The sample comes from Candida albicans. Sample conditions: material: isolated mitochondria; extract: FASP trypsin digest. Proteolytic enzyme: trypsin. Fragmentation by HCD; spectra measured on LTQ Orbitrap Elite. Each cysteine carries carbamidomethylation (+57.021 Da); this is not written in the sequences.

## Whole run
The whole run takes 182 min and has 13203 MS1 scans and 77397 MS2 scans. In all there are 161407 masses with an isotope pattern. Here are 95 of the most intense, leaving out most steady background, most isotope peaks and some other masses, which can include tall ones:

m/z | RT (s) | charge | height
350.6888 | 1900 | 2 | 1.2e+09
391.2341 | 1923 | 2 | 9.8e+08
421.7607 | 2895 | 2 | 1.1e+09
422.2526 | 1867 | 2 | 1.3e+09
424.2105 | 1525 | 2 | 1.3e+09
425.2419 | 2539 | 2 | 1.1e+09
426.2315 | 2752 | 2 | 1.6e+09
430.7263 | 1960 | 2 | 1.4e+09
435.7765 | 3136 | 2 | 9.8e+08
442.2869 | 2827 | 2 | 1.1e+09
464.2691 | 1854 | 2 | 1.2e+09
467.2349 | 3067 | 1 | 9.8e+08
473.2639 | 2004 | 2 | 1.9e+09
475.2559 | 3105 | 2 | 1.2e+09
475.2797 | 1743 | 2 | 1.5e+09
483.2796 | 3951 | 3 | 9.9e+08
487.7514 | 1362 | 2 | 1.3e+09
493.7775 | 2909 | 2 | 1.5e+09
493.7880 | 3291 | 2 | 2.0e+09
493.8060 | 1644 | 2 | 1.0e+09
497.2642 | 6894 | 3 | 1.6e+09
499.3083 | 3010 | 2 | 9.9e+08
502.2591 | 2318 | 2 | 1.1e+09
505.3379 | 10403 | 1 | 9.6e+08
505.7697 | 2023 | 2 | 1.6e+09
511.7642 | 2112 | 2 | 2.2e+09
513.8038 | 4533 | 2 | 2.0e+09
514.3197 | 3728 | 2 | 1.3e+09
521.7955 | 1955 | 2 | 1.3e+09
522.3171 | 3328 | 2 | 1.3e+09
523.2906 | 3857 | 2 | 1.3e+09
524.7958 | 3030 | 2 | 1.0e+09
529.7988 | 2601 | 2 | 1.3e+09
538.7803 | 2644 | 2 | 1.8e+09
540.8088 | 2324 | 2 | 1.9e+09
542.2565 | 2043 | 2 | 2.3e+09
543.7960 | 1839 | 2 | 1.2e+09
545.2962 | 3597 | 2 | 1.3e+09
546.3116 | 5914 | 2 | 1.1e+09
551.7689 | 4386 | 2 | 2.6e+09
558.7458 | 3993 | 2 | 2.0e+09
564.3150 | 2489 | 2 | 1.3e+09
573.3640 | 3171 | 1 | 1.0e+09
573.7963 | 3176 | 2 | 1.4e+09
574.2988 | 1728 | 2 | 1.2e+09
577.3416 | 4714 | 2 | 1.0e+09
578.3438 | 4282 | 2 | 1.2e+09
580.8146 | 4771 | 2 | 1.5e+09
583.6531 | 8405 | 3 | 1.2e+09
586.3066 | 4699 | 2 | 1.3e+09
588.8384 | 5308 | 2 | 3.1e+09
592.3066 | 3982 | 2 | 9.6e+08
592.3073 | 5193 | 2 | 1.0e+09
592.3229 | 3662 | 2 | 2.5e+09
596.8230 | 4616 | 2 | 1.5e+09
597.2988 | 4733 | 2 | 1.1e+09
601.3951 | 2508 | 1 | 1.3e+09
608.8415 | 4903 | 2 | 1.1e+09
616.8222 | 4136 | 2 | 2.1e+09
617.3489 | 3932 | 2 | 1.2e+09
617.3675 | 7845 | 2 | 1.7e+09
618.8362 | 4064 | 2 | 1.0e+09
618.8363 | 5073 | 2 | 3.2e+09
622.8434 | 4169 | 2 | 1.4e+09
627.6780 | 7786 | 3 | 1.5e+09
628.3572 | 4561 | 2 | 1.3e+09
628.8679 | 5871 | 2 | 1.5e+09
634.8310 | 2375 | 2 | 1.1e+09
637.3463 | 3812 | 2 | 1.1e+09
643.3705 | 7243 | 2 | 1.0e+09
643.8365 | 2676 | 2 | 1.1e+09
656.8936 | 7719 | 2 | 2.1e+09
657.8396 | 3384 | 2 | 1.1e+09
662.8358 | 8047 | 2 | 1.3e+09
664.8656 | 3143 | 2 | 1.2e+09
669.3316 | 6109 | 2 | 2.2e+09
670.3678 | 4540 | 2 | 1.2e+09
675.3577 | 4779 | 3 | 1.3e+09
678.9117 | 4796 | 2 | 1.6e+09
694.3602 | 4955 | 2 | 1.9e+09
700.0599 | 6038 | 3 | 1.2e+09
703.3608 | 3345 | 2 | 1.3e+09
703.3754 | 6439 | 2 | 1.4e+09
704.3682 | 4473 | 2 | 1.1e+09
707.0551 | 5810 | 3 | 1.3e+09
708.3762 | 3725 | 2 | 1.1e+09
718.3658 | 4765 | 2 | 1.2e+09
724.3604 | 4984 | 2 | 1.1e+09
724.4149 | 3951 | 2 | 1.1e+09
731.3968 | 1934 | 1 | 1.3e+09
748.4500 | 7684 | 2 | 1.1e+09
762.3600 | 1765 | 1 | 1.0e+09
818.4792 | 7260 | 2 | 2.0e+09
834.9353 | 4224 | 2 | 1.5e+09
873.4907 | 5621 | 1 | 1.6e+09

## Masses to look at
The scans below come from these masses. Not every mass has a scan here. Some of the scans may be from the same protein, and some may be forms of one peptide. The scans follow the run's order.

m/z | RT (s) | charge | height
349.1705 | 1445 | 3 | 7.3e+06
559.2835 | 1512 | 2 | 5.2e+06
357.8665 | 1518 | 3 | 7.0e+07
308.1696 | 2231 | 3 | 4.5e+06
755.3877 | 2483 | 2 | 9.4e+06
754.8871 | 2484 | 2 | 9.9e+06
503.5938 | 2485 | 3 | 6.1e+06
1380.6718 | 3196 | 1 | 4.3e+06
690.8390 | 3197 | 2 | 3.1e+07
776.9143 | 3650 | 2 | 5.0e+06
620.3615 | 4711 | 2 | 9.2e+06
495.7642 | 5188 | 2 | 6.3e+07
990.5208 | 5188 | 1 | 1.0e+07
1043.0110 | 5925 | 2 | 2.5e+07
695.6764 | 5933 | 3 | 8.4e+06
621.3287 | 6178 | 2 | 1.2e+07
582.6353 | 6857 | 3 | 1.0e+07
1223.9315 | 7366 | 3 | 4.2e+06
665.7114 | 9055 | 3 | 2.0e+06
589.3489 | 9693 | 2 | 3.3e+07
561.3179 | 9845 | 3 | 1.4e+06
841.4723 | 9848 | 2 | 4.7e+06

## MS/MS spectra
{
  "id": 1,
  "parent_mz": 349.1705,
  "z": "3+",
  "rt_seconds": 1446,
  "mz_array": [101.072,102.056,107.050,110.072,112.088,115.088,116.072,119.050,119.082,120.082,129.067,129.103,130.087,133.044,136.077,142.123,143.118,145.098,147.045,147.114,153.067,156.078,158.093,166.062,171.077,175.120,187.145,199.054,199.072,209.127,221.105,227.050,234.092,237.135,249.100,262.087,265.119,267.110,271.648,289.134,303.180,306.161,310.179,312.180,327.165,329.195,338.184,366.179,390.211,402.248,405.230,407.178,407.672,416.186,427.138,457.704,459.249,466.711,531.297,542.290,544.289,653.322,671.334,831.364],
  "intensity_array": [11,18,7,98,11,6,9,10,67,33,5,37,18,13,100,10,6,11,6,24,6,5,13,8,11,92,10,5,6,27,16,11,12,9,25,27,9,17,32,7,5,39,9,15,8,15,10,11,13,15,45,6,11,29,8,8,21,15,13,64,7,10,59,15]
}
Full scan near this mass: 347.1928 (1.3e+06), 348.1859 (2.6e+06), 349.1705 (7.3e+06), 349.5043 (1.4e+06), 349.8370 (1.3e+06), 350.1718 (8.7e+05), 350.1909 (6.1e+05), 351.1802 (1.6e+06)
Assigned peaks: y1 at 175.120; y2 at 306.161; y3 at 405.230; y4 at 542.290; y4^2+ at 271.648; y5 at 671.334; y6 at 831.364; y6^2+ at 416.186; y7^2+ at 466.711; y1-NH3 at 158.093; y2-NH3 at 289.134; y5-H2O at 653.322; y5-H2O^2+ at 327.165; y6-H2O^2+ at 407.178; y6-NH3^2+ at 407.672; y7-H2O^2+ at 457.704; a2 at 187.145; internal TC-CO at 234.092; internal HV at 237.135; internal EH-H2O at 249.100; internal TC at 262.087; internal EH at 267.110; internal EHV at 366.179; immonium E at 102.056; immonium H at 110.072; immonium R-NH3 at 112.088; immonium C(cam) at 133.044
Interpretation: ITCEHVMR (prob. 0.99)

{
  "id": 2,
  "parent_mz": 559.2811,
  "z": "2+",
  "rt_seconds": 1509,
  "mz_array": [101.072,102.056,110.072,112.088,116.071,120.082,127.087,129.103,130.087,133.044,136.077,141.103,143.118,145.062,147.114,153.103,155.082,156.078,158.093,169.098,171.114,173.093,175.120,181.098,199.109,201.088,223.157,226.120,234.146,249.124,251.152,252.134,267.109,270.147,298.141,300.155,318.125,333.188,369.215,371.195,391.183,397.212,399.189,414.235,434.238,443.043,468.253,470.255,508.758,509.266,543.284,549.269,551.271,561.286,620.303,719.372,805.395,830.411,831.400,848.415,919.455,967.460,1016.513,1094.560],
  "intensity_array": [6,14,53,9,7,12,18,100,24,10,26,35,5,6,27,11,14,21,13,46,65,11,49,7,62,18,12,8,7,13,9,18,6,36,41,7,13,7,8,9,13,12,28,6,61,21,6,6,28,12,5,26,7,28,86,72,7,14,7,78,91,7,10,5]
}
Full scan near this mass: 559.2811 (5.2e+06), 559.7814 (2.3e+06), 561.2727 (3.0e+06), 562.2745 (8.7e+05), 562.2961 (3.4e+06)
Assigned peaks: y1 at 175.120; y3 at 333.188; y4 at 434.238; y5 at 549.269; y6 at 620.303; y7 at 719.372; y8 at 848.415; y9 at 919.455; y10 at 1016.513; y10^2+ at 508.758; b2 at 199.109; b3 at 270.147; b4 at 399.189; y1-NH3 at 158.093; y8-H2O at 830.411; b2-H2O at 181.098; b3-H2O at 252.134; a2 at 171.114; a4 at 371.195; internal PA-CO at 141.103; internal PA at 169.098; internal AE-CO at 173.093; internal AE at 201.088; internal PAE at 298.141; internal AEV at 300.155; internal PAEV at 397.212; immonium E at 102.056; immonium R-NH3 at 112.088
Interpretation: TPAEVADTSAR (prob. 0.99)

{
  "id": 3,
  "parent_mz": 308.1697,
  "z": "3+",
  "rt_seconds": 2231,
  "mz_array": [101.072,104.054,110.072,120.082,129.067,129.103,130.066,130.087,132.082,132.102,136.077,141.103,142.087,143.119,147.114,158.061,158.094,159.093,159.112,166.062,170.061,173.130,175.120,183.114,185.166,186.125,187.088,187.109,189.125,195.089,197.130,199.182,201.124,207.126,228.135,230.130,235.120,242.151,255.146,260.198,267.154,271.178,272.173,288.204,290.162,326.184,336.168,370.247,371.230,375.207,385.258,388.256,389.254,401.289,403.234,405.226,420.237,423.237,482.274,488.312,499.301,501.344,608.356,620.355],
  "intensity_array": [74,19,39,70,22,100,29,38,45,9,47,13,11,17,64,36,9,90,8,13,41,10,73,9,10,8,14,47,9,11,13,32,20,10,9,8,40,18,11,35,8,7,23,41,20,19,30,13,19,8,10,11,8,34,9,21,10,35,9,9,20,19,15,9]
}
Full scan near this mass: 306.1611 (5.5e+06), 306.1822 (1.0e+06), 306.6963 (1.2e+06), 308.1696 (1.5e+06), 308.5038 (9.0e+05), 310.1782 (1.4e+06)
Assigned peaks: y1 at 132.102; y2 at 189.125; y3 at 326.184; y4 at 423.237; y6 at 608.356; b2 at 129.067; y4-H2O at 405.226; a2 at 101.072; immonium H at 110.072; immonium W at 159.093
Interpretation: GAWGKPHGL (prob. 0.90)

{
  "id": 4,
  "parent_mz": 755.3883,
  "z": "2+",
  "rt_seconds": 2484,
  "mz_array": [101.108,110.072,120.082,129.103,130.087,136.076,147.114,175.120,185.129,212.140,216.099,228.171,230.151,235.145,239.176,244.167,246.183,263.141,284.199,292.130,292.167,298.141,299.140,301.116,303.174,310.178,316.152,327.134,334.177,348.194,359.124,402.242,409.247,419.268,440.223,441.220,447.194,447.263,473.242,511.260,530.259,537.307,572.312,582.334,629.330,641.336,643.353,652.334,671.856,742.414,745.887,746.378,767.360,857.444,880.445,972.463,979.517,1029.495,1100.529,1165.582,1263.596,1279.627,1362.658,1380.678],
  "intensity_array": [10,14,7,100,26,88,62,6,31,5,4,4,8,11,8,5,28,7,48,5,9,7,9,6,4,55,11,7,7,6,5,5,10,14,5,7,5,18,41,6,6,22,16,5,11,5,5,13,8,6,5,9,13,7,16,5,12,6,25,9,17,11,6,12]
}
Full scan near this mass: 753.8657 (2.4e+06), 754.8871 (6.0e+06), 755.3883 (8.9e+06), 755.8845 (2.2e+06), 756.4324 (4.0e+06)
Assigned peaks: y1 at 147.114; y2 at 246.183; y3 at 409.247; y5 at 537.307; y6 at 652.334; y7 at 767.360; y8 at 880.445; y9 at 979.517; y11 at 1165.582; y12 at 1279.627; y13 at 1380.678; b2 at 230.151; b5 at 530.259; b6 at 629.330; b7 at 742.414; b8 at 857.444; b9 at 972.463; b10 at 1029.495; b11 at 1100.529; b12 at 1263.596; b13 at 1362.658; y1-H2O at 129.103; y1-NH3 at 130.087; y2-H2O at 228.171; b2-H2O at 212.140; a1 at 101.108; precursor-H2O^2+ at 745.887; precursor-NH3^2+ at 746.378; internal TN at 216.099; internal YV-CO at 235.145; internal YV at 263.141; internal GAY at 292.130; internal NGE at 301.116; internal AYV at 334.177; internal DDGA at 359.124; immonium Y at 136.076
Interpretation: KTNGEVIDDGAYVK isolated at M+1 (prob. 0.99)

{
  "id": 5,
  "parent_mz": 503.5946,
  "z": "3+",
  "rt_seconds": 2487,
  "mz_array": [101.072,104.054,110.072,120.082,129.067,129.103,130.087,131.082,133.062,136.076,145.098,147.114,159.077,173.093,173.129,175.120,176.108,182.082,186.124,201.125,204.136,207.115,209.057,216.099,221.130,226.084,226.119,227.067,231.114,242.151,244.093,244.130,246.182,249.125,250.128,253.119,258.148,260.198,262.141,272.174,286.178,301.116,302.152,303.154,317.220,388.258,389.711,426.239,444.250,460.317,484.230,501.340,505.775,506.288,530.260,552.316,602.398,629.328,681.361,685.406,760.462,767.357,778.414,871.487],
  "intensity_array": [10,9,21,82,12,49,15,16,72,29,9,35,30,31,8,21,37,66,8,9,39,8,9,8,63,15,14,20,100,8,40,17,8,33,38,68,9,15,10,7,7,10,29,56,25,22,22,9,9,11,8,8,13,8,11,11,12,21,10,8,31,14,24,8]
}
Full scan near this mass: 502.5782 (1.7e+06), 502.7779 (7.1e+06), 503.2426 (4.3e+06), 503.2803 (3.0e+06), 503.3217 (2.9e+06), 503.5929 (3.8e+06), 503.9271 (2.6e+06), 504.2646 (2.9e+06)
Assigned peaks: y1 at 147.114; y2 at 246.182; y7 at 767.357; b5 at 530.260; b6 at 629.328; y1-H2O at 129.103; y1-NH3 at 130.087; immonium Y at 136.076
Interpretation: KTNGEVIDDGAYVK (prob. 0.90)
Further peaks fit a co-eluting peptide: DQGTTIAIGK, charge 2, m/z 502.28; its peaks: y2 at 204.136; b2 at 244.093; b3 at 301.116; y3 at 317.220; y4 at 388.258; y5 at 501.340; y8 at 760.462

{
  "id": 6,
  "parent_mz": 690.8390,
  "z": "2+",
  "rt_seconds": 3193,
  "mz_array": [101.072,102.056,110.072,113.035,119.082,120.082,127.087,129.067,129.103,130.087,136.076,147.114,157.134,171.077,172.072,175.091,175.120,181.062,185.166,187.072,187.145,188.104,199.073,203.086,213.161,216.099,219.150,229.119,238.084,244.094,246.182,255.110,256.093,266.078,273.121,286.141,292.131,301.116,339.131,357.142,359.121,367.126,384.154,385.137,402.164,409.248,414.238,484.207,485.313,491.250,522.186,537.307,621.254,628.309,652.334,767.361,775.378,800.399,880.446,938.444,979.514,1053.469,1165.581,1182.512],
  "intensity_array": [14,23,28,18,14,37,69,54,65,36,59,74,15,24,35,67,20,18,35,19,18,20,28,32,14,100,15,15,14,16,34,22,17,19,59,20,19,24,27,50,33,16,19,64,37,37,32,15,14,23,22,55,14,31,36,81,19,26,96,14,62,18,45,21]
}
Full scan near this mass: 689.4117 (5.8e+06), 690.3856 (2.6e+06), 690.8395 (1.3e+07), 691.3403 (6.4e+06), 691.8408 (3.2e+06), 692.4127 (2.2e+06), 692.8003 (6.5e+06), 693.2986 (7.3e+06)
Relative to scan 5, this peptide measures about 128.10 Da lighter. Recurring here: that scan's y1, y2 and y7. Shifted by that mass: that scan's b5 to 402.164 (b4 here).
Assigned peaks: y1 at 147.114; y2 at 246.182; y3 at 409.248; y5 at 537.307; y6 at 652.334; y7 at 767.361; y8 at 880.446; y9 at 979.514; y11 at 1165.581; b2 at 216.099; b3 at 273.121; b4 at 402.164; y1-H2O at 129.103; y1-NH3 at 130.087; b2-NH3 at 199.073; b3-H2O at 255.110; b3-NH3 at 256.093; b4-H2O at 384.154; b4-NH3 at 385.137; b5-NH3 at 484.207; a2 at 188.104; internal GA-CO at 101.072; internal GA at 129.067; internal NG at 172.072; internal VI-CO at 185.166; internal GE at 187.072; internal VI at 213.161; internal EV at 229.119; internal DGA at 244.094; internal GEV at 286.141; internal GAY at 292.131; internal NGE at 301.116; internal DDGA at 359.121; immonium E at 102.056; immonium Y at 136.076
Interpretation: TNGEVIDDGAYVK (prob. 0.99)

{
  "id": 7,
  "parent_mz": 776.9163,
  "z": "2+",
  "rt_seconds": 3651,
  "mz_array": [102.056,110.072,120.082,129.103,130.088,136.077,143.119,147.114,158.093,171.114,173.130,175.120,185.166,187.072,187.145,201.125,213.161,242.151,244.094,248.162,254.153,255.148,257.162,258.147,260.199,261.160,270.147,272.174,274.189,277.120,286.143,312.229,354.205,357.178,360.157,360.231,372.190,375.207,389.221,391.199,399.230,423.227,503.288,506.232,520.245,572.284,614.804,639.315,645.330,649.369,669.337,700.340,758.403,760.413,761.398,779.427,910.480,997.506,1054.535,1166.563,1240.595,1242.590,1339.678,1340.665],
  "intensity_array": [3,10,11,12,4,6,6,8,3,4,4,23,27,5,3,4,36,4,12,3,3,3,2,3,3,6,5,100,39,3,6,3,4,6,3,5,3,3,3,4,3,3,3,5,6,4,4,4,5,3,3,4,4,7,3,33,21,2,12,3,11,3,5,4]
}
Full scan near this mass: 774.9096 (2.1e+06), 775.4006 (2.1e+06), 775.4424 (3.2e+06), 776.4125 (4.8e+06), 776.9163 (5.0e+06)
Assigned peaks: y1 at 175.120; y2 at 272.174; y5 at 572.284; y6 at 700.340; y8 at 910.480; y9 at 997.506; y10 at 1054.535; y12 at 1240.595; y13 at 1339.678; b2 at 213.161; b3 at 312.229; y1-NH3 at 158.093; y2-NH3 at 255.148; y11-NH3 at 1166.563; a2 at 185.166; internal GE at 187.072; internal IQ at 242.151; internal GEG at 244.094; internal VGE at 286.143; internal PIQAND at 639.315; immonium E at 102.056
Interpretation: VLVGEGSPIQANDPR isolated at M+1 (prob. 0.99)

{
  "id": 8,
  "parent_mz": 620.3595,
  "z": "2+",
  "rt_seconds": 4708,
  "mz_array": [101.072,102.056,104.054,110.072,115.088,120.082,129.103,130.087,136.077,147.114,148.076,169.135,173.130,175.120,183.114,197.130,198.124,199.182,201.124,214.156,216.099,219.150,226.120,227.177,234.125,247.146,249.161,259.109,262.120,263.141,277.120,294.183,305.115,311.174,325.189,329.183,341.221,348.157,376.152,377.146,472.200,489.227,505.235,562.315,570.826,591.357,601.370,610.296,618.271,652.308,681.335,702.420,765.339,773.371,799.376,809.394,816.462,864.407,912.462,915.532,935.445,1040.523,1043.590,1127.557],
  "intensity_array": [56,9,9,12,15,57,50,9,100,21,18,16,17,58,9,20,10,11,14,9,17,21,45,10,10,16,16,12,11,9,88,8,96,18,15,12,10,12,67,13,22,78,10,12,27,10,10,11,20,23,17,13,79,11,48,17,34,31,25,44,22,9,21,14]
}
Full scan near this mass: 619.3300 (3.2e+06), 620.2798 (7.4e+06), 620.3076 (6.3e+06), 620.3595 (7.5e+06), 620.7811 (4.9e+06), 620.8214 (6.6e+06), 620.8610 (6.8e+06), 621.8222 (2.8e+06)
Assigned peaks: y1 at 175.120; y5 at 601.370; y6 at 702.420; y7 at 816.462; y8 at 915.532; y9 at 1043.590; y10^2+ at 570.826; b2 at 197.130; b3 at 325.189; y10-NH3^2+ at 562.315; a2 at 169.135; immonium Q at 101.072; immonium E at 102.056
Interpretation: VPQVNTAELLR (prob. 0.99)
Further peaks fit a co-eluting peptide: ISQIFFQSDR, charge 2, m/z 620.82; its peaks: b2 at 201.124; b3 at 329.183; y5 at 652.308; y6 at 799.376; y7 at 912.462; y8 at 1040.523; y9 at 1127.557

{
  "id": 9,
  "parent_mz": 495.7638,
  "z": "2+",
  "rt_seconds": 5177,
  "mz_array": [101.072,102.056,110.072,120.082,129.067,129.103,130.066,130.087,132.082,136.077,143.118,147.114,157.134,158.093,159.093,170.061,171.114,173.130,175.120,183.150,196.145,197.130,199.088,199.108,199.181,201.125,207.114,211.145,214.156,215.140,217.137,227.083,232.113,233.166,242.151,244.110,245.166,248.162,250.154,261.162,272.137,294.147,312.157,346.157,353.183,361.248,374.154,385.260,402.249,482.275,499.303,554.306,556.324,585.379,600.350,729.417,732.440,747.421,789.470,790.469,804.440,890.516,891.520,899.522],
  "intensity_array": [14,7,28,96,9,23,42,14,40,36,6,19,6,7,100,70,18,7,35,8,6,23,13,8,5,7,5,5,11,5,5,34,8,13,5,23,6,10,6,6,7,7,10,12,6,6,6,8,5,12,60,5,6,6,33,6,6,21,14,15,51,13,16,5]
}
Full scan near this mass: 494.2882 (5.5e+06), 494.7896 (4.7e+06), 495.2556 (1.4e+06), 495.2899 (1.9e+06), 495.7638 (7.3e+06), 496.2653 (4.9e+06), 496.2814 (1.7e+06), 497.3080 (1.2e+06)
Assigned peaks: y1 at 175.120; y3 at 402.249; y4 at 499.303; y4^2+ at 250.154; y5 at 600.350; y6 at 747.421; y7 at 804.440; b2 at 244.110; y1-NH3 at 158.093; y2-NH3 at 272.137; y4-NH3 at 482.275; y6-H2O at 729.417; internal TP-CO at 171.114; internal PL-CO at 183.150; internal TP at 199.108; internal PL at 211.145; immonium F at 120.082; immonium W at 159.093
Interpretation: WGFTPLNR (prob. 0.99)

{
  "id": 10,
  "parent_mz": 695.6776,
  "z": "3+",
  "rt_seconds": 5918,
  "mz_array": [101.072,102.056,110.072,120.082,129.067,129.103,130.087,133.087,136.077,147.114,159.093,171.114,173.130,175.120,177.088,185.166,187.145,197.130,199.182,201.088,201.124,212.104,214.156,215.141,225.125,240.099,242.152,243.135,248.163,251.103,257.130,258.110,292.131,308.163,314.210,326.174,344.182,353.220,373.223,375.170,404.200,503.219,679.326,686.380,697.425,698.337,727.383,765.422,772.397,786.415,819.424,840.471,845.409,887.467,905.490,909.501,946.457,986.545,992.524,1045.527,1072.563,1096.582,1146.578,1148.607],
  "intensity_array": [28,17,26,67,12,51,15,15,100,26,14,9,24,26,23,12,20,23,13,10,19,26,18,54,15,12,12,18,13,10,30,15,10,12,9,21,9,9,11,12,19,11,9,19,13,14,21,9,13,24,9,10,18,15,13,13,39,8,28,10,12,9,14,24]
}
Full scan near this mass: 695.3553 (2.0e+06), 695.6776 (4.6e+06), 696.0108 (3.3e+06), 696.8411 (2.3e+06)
Assigned peaks: y2 at 177.088; b7 at 727.383; b8 at 840.471; b10 at 1096.582; b16-NH3^2+ at 946.457; immonium Q at 101.072; immonium E at 102.056; immonium F at 120.082; immonium Y at 136.077
Interpretation: KGNLEANLQQFPNYQYSA (prob. 0.60)
Further peaks fit a co-eluting peptide: ELTVTFTDAYTK, charge 2, m/z 694.86; its peaks: y1 at 147.114; b2 at 243.135; y2 at 248.163; b3 at 344.182; y6 at 698.337; y7 at 845.409; y9 at 1045.527

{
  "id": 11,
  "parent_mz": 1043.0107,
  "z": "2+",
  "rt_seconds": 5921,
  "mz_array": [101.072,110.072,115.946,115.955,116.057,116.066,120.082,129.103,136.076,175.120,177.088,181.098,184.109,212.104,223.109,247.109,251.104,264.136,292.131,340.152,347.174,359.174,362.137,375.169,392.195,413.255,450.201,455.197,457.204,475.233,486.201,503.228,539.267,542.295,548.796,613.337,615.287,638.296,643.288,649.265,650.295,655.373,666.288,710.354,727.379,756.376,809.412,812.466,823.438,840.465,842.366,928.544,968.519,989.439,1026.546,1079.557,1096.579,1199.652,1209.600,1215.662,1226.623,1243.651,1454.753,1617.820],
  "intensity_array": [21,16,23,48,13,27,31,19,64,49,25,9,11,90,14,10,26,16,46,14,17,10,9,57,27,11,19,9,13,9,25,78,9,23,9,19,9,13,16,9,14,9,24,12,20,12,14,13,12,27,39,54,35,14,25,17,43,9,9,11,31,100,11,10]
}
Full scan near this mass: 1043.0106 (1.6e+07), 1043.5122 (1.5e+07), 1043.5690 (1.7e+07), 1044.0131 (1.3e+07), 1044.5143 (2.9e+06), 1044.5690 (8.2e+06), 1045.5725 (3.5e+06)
Assigned peaks: y2 at 177.088; y3 at 340.152; y7 at 842.366; y8 at 989.439; b4 at 413.255; b5 at 542.295; b6 at 613.337; b7 at 727.379; b8 at 840.465; b9 at 968.519; b10 at 1096.579; b10^2+ at 548.796; b11 at 1243.651; b13 at 1454.753; b14 at 1617.820; b14^2+ at 809.412; y4-H2O at 450.201; b7-NH3 at 710.354; b8-NH3 at 823.438; b10-NH3 at 1079.557; b11-NH3 at 1226.623; a8 at 812.466; a11 at 1215.662; internal FPN at 359.174; internal PNY at 375.169; internal YQY at 455.197; internal PNYQ at 503.228; internal PNYQY at 666.288; immonium Q at 101.072; immonium F at 120.082; immonium Y at 136.076
Interpretation: KGNLEANLQQFPNYQYSA (prob. 0.99)

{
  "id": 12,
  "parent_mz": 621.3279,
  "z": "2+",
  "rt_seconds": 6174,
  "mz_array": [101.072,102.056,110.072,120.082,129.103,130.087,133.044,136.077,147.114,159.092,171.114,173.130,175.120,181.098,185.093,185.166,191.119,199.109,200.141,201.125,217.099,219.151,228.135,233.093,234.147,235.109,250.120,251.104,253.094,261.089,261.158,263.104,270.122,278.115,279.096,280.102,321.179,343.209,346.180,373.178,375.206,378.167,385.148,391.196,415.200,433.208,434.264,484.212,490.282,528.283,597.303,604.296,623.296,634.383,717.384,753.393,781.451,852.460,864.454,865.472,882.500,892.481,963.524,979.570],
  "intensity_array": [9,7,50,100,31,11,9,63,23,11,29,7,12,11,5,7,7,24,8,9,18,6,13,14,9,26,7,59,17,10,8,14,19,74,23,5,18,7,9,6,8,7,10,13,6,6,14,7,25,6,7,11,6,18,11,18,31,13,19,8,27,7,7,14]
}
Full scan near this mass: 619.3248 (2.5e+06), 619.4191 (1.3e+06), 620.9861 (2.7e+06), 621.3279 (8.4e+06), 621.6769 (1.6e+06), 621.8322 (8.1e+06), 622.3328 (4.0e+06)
Assigned peaks: y1 at 147.114; y2 at 234.147; y3 at 321.179; y4 at 434.264; y6 at 634.383; y7 at 781.451; y8 at 882.500; y9^2+ at 490.282; b2 at 263.104; y1-H2O at 129.103; y1-NH3 at 130.087; y8-NH3 at 865.472; a2 at 235.109; internal PTF at 346.180; immonium F at 120.082
Interpretation: FDPTFSIISSK (prob. 0.99)
Further peaks fit a co-eluting peptide: DYVFINVEDK, charge 2, m/z 621.31; its peaks: b3 at 378.167; y5 at 604.296; y6 at 717.384; y7 at 864.454; y8 at 963.524

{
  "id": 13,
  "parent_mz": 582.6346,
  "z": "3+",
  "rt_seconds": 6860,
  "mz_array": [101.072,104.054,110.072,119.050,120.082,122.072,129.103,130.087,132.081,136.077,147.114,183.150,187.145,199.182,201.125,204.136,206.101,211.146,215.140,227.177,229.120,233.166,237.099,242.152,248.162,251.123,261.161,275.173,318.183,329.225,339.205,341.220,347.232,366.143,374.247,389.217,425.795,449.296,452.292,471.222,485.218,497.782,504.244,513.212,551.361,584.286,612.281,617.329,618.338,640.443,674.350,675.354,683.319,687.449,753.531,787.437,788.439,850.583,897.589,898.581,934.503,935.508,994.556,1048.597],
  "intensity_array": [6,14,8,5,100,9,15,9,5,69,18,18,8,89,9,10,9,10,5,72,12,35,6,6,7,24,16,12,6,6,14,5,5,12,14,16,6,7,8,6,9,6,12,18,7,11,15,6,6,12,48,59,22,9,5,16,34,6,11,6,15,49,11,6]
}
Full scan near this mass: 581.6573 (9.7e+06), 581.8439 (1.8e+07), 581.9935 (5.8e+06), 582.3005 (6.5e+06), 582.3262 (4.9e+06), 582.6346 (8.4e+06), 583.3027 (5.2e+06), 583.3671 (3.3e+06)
Assigned peaks: -
Interpretation: unassigned

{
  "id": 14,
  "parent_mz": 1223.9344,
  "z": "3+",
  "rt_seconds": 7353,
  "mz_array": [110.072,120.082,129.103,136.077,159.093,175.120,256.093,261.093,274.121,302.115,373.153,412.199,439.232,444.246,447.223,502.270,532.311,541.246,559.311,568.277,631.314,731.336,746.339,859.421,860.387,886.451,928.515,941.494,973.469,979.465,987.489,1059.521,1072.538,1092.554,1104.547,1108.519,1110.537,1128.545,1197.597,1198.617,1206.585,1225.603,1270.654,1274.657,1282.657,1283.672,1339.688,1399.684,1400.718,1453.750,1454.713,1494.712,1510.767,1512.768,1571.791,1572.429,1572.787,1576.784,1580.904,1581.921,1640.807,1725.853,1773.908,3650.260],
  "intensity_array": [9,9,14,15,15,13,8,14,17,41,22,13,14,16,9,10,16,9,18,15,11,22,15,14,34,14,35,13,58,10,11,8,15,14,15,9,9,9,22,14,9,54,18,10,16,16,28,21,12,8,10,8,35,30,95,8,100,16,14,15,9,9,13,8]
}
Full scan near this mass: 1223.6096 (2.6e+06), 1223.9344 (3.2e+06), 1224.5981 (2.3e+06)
Assigned peaks: -
Interpretation: unassigned

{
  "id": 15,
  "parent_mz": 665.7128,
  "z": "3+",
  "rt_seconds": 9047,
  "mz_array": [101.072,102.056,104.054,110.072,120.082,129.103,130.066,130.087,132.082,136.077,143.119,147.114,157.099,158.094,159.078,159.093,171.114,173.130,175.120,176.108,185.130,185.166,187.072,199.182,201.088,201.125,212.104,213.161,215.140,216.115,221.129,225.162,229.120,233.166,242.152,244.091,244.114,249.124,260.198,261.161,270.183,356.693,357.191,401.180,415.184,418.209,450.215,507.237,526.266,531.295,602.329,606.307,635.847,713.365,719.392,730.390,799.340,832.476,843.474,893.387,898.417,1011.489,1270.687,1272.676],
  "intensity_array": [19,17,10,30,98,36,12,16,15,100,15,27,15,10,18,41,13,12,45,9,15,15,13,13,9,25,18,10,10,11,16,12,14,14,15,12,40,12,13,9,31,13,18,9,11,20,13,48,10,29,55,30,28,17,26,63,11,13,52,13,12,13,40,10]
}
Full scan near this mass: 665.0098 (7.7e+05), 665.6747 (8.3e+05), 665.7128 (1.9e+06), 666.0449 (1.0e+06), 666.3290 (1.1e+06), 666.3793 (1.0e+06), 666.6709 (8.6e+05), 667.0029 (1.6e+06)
Assigned peaks: y1 at 147.114; y2 at 260.198; y11 at 1270.687; y11^2+ at 635.847; b2 at 157.099; b3 at 270.183; y1-NH3 at 130.087; a2 at 129.103; immonium H at 110.072; immonium F at 120.082; immonium W at 159.093
Interpretation: VGLLGWVPNSDTFHVLIK (prob. 0.90)

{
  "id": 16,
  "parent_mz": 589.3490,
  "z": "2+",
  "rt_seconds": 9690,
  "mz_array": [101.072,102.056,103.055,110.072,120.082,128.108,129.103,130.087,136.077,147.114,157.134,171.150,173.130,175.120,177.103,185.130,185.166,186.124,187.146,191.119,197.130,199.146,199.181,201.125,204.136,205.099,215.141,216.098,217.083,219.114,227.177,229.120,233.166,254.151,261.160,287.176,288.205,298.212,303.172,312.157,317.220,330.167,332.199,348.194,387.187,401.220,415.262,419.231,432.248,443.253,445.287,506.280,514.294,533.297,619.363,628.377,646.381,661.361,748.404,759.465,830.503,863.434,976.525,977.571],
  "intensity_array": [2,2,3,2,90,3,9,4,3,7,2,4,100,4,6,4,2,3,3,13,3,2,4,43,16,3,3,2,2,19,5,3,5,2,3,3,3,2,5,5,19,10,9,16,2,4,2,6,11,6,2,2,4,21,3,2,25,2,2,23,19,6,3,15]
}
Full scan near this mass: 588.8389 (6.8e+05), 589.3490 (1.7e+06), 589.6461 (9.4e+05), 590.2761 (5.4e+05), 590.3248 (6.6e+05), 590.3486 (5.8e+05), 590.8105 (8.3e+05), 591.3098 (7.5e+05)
Assigned peaks: y1 at 147.114; y2 at 204.136; y3 at 317.220; y4 at 432.248; y5 at 533.297; y6 at 646.381; y7 at 759.465; y8 at 830.503; y9 at 977.571; b2 at 201.125; b3 at 348.194; b4 at 419.231; y1-H2O at 129.103; y1-NH3 at 130.087; y2-H2O at 186.124; b4-H2O at 401.220; a2 at 173.130; internal AL-CO at 157.134; internal AL at 185.130; internal LT-CO at 187.146; internal FA-CO at 191.119; internal LT-H2O at 197.130; internal LL-CO at 199.181; internal LT at 215.141; internal TD at 217.083; internal FA at 219.114; internal LL at 227.177; internal DL at 229.120; internal LF-CO at 233.166; internal LF at 261.160; internal ALL at 298.212; internal LTD-H2O at 312.157; internal LTD at 330.167; internal LFA at 332.199; internal TDLG at 387.187; internal LLTD at 443.253; internal LFAL at 445.287; immonium F at 120.082
Interpretation: SLFALLTDLGK (prob. 0.99)

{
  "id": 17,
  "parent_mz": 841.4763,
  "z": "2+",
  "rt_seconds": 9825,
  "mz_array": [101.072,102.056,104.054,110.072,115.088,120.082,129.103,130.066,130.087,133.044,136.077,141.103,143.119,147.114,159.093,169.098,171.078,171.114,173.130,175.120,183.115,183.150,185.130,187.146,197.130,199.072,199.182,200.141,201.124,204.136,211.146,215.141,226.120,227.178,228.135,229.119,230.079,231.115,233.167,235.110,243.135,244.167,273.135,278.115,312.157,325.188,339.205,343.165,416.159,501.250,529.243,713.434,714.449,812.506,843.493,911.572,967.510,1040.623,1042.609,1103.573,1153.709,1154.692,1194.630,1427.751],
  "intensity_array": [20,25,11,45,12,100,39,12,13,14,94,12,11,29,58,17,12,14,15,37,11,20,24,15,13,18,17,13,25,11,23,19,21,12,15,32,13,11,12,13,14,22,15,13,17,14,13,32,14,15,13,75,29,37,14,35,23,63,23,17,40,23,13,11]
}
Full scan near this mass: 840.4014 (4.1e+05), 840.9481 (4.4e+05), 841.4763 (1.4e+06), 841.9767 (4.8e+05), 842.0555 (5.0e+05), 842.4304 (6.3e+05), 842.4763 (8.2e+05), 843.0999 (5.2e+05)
Assigned peaks: y1 at 175.120; y6 at 713.434; y7 at 812.506; y8 at 911.572; y9 at 1040.623; y10 at 1153.709; b2 at 229.119; b3 at 343.165; b4 at 529.243; b10 at 1194.630; a2 at 201.124; a4 at 501.250; internal VPQ at 325.188; internal PQL at 339.205; internal DNW at 416.159; immonium Q at 101.072; immonium E at 102.056; immonium W at 159.093
Interpretation: IDNWLEVVPQLISR (prob. 0.90)

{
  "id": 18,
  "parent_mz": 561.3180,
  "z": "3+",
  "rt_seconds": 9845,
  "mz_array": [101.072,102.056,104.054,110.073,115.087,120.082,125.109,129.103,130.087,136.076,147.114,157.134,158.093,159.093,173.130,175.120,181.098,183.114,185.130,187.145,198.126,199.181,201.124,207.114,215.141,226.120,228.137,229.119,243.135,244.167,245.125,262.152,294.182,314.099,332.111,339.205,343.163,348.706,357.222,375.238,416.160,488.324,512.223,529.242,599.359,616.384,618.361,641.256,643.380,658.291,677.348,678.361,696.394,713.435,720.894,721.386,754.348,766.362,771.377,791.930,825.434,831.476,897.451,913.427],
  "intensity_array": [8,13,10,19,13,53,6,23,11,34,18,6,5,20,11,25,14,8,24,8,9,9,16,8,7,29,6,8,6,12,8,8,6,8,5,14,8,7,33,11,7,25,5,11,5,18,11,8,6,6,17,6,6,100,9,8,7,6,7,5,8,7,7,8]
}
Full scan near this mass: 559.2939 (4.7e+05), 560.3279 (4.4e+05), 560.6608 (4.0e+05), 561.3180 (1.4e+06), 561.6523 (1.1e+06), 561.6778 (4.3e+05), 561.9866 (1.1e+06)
Same neutral mass as scan 17, in a different charge state and at about the same time. The peaks in common include scan 17's b2, b3, b4, y1 and y6.
Assigned peaks: y1 at 175.120; y2 at 262.152; y3 at 375.238; y4 at 488.324; y5 at 616.384; y6 at 713.435; y6^2+ at 357.222; b2 at 229.119; b3 at 343.163; b4 at 529.242; b6 at 771.377; y1-NH3 at 158.093; y2-NH3 at 245.125; y5-NH3 at 599.359; y6-NH3^2+ at 348.706; b4-NH3 at 512.223; b6-NH3 at 754.348; a2 at 201.124; internal PQL at 339.205; internal DNW at 416.160; immonium Q at 101.072; immonium E at 102.056; immonium W at 159.093
Interpretation: IDNWLEVVPQLISR (prob. 0.99)

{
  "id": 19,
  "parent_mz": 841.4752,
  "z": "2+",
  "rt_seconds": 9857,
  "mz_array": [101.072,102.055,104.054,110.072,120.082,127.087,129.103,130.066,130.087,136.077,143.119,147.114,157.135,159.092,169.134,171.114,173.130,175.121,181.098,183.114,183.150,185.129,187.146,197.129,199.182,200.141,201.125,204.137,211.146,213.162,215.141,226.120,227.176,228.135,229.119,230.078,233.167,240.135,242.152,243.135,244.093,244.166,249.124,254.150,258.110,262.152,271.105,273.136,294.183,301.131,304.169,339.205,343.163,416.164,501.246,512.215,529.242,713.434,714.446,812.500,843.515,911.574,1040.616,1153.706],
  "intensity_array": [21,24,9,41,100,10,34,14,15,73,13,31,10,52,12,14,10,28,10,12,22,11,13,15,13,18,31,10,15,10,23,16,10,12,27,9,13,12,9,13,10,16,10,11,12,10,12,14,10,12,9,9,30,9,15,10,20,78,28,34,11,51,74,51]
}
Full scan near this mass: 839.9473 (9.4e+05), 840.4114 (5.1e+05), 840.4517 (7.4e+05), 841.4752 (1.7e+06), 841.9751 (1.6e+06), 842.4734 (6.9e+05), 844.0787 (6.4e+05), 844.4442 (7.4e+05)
The same precursor as scan 17. Recurring here: that scan's b3, b4, y1, y6, y7, y8, y9 and y10.
Assigned peaks: y1 at 175.121; y2 at 262.152; y6 at 713.434; y7 at 812.500; y8 at 911.574; y9 at 1040.616; y10 at 1153.706; b2 at 229.119; b3 at 343.163; b4 at 529.242; b4-NH3 at 512.215; a2 at 201.125; a4 at 501.246; internal PQL at 339.205; immonium Q at 101.072; immonium E at 102.055; immonium W at 159.092
Interpretation: IDNWLEVVPQLISR (prob. 0.99)

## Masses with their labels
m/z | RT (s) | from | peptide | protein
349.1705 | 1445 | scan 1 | ITCEHVMR | TOR1
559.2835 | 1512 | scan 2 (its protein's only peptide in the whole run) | TPAEVADTSAR | VLRF1 domain-containing protein (Q5A5N1) (rests on one peptide)
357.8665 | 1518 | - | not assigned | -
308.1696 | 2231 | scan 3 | GAWGKPHGL | RPL10
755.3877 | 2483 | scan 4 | KTNGEVIDDGAYVK isolated at M+1 | RPL10
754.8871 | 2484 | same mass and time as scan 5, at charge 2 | KTNGEVIDDGAYVK | RPL10
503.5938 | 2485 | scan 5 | KTNGEVIDDGAYVK | RPL10
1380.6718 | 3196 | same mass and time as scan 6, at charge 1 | TNGEVIDDGAYVK | RPL10
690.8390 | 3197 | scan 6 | TNGEVIDDGAYVK | RPL10
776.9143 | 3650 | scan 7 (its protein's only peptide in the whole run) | VLVGEGSPIQANDPR isolated at M+1 | VLRF1 domain-containing protein (Q5A5N1) (rests on one peptide)
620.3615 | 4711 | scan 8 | VPQVNTAELLR | TOR1
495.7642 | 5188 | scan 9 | WGFTPLNR | RPL10
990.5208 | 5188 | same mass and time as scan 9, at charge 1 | WGFTPLNR | RPL10
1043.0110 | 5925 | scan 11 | KGNLEANLQQFPNYQYSA | RPL10
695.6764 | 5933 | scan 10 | KGNLEANLQQFPNYQYSA (uncertain) | RPL10, if the peptide is right
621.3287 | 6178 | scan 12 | FDPTFSIISSK | TOR1
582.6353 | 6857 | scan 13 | not assigned | -
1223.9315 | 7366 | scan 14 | not assigned | -
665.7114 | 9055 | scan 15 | VGLLGWVPNSDTFHVLIK | TOR1
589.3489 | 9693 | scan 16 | SLFALLTDLGK | TOR1
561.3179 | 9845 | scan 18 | IDNWLEVVPQLISR | TOR1
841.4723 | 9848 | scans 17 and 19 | IDNWLEVVPQLISR | TOR1

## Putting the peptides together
- Scans 1, 8, 12, 15, 16, 17, 18 and 19: 6 peptides of Serine/threonine-protein kinase TOR (TOR1, A0A1D8PHX3). These scans cover residues 1881-1894, 1905-1915, 2105-2115, 2183-2200, 2347-2354 and 2395-2405 of its 2482 residues.
- Scans 2 and 7: 2 peptides of VLRF1 domain-containing protein (CAALFM_C210850CA, Q5A5N1). These scans cover residues 287-301 and 433-443 of its 537 residues.
- Scans 3, 4, 5, 6, 9 and 11: 5 peptides of Large ribosomal subunit protein uL16 (RPL10, Q5AIB8). These scans cover residues 117-125, 171-178, 185-198 and 203-220 of its 220 residues. Scan 10 may belong here too.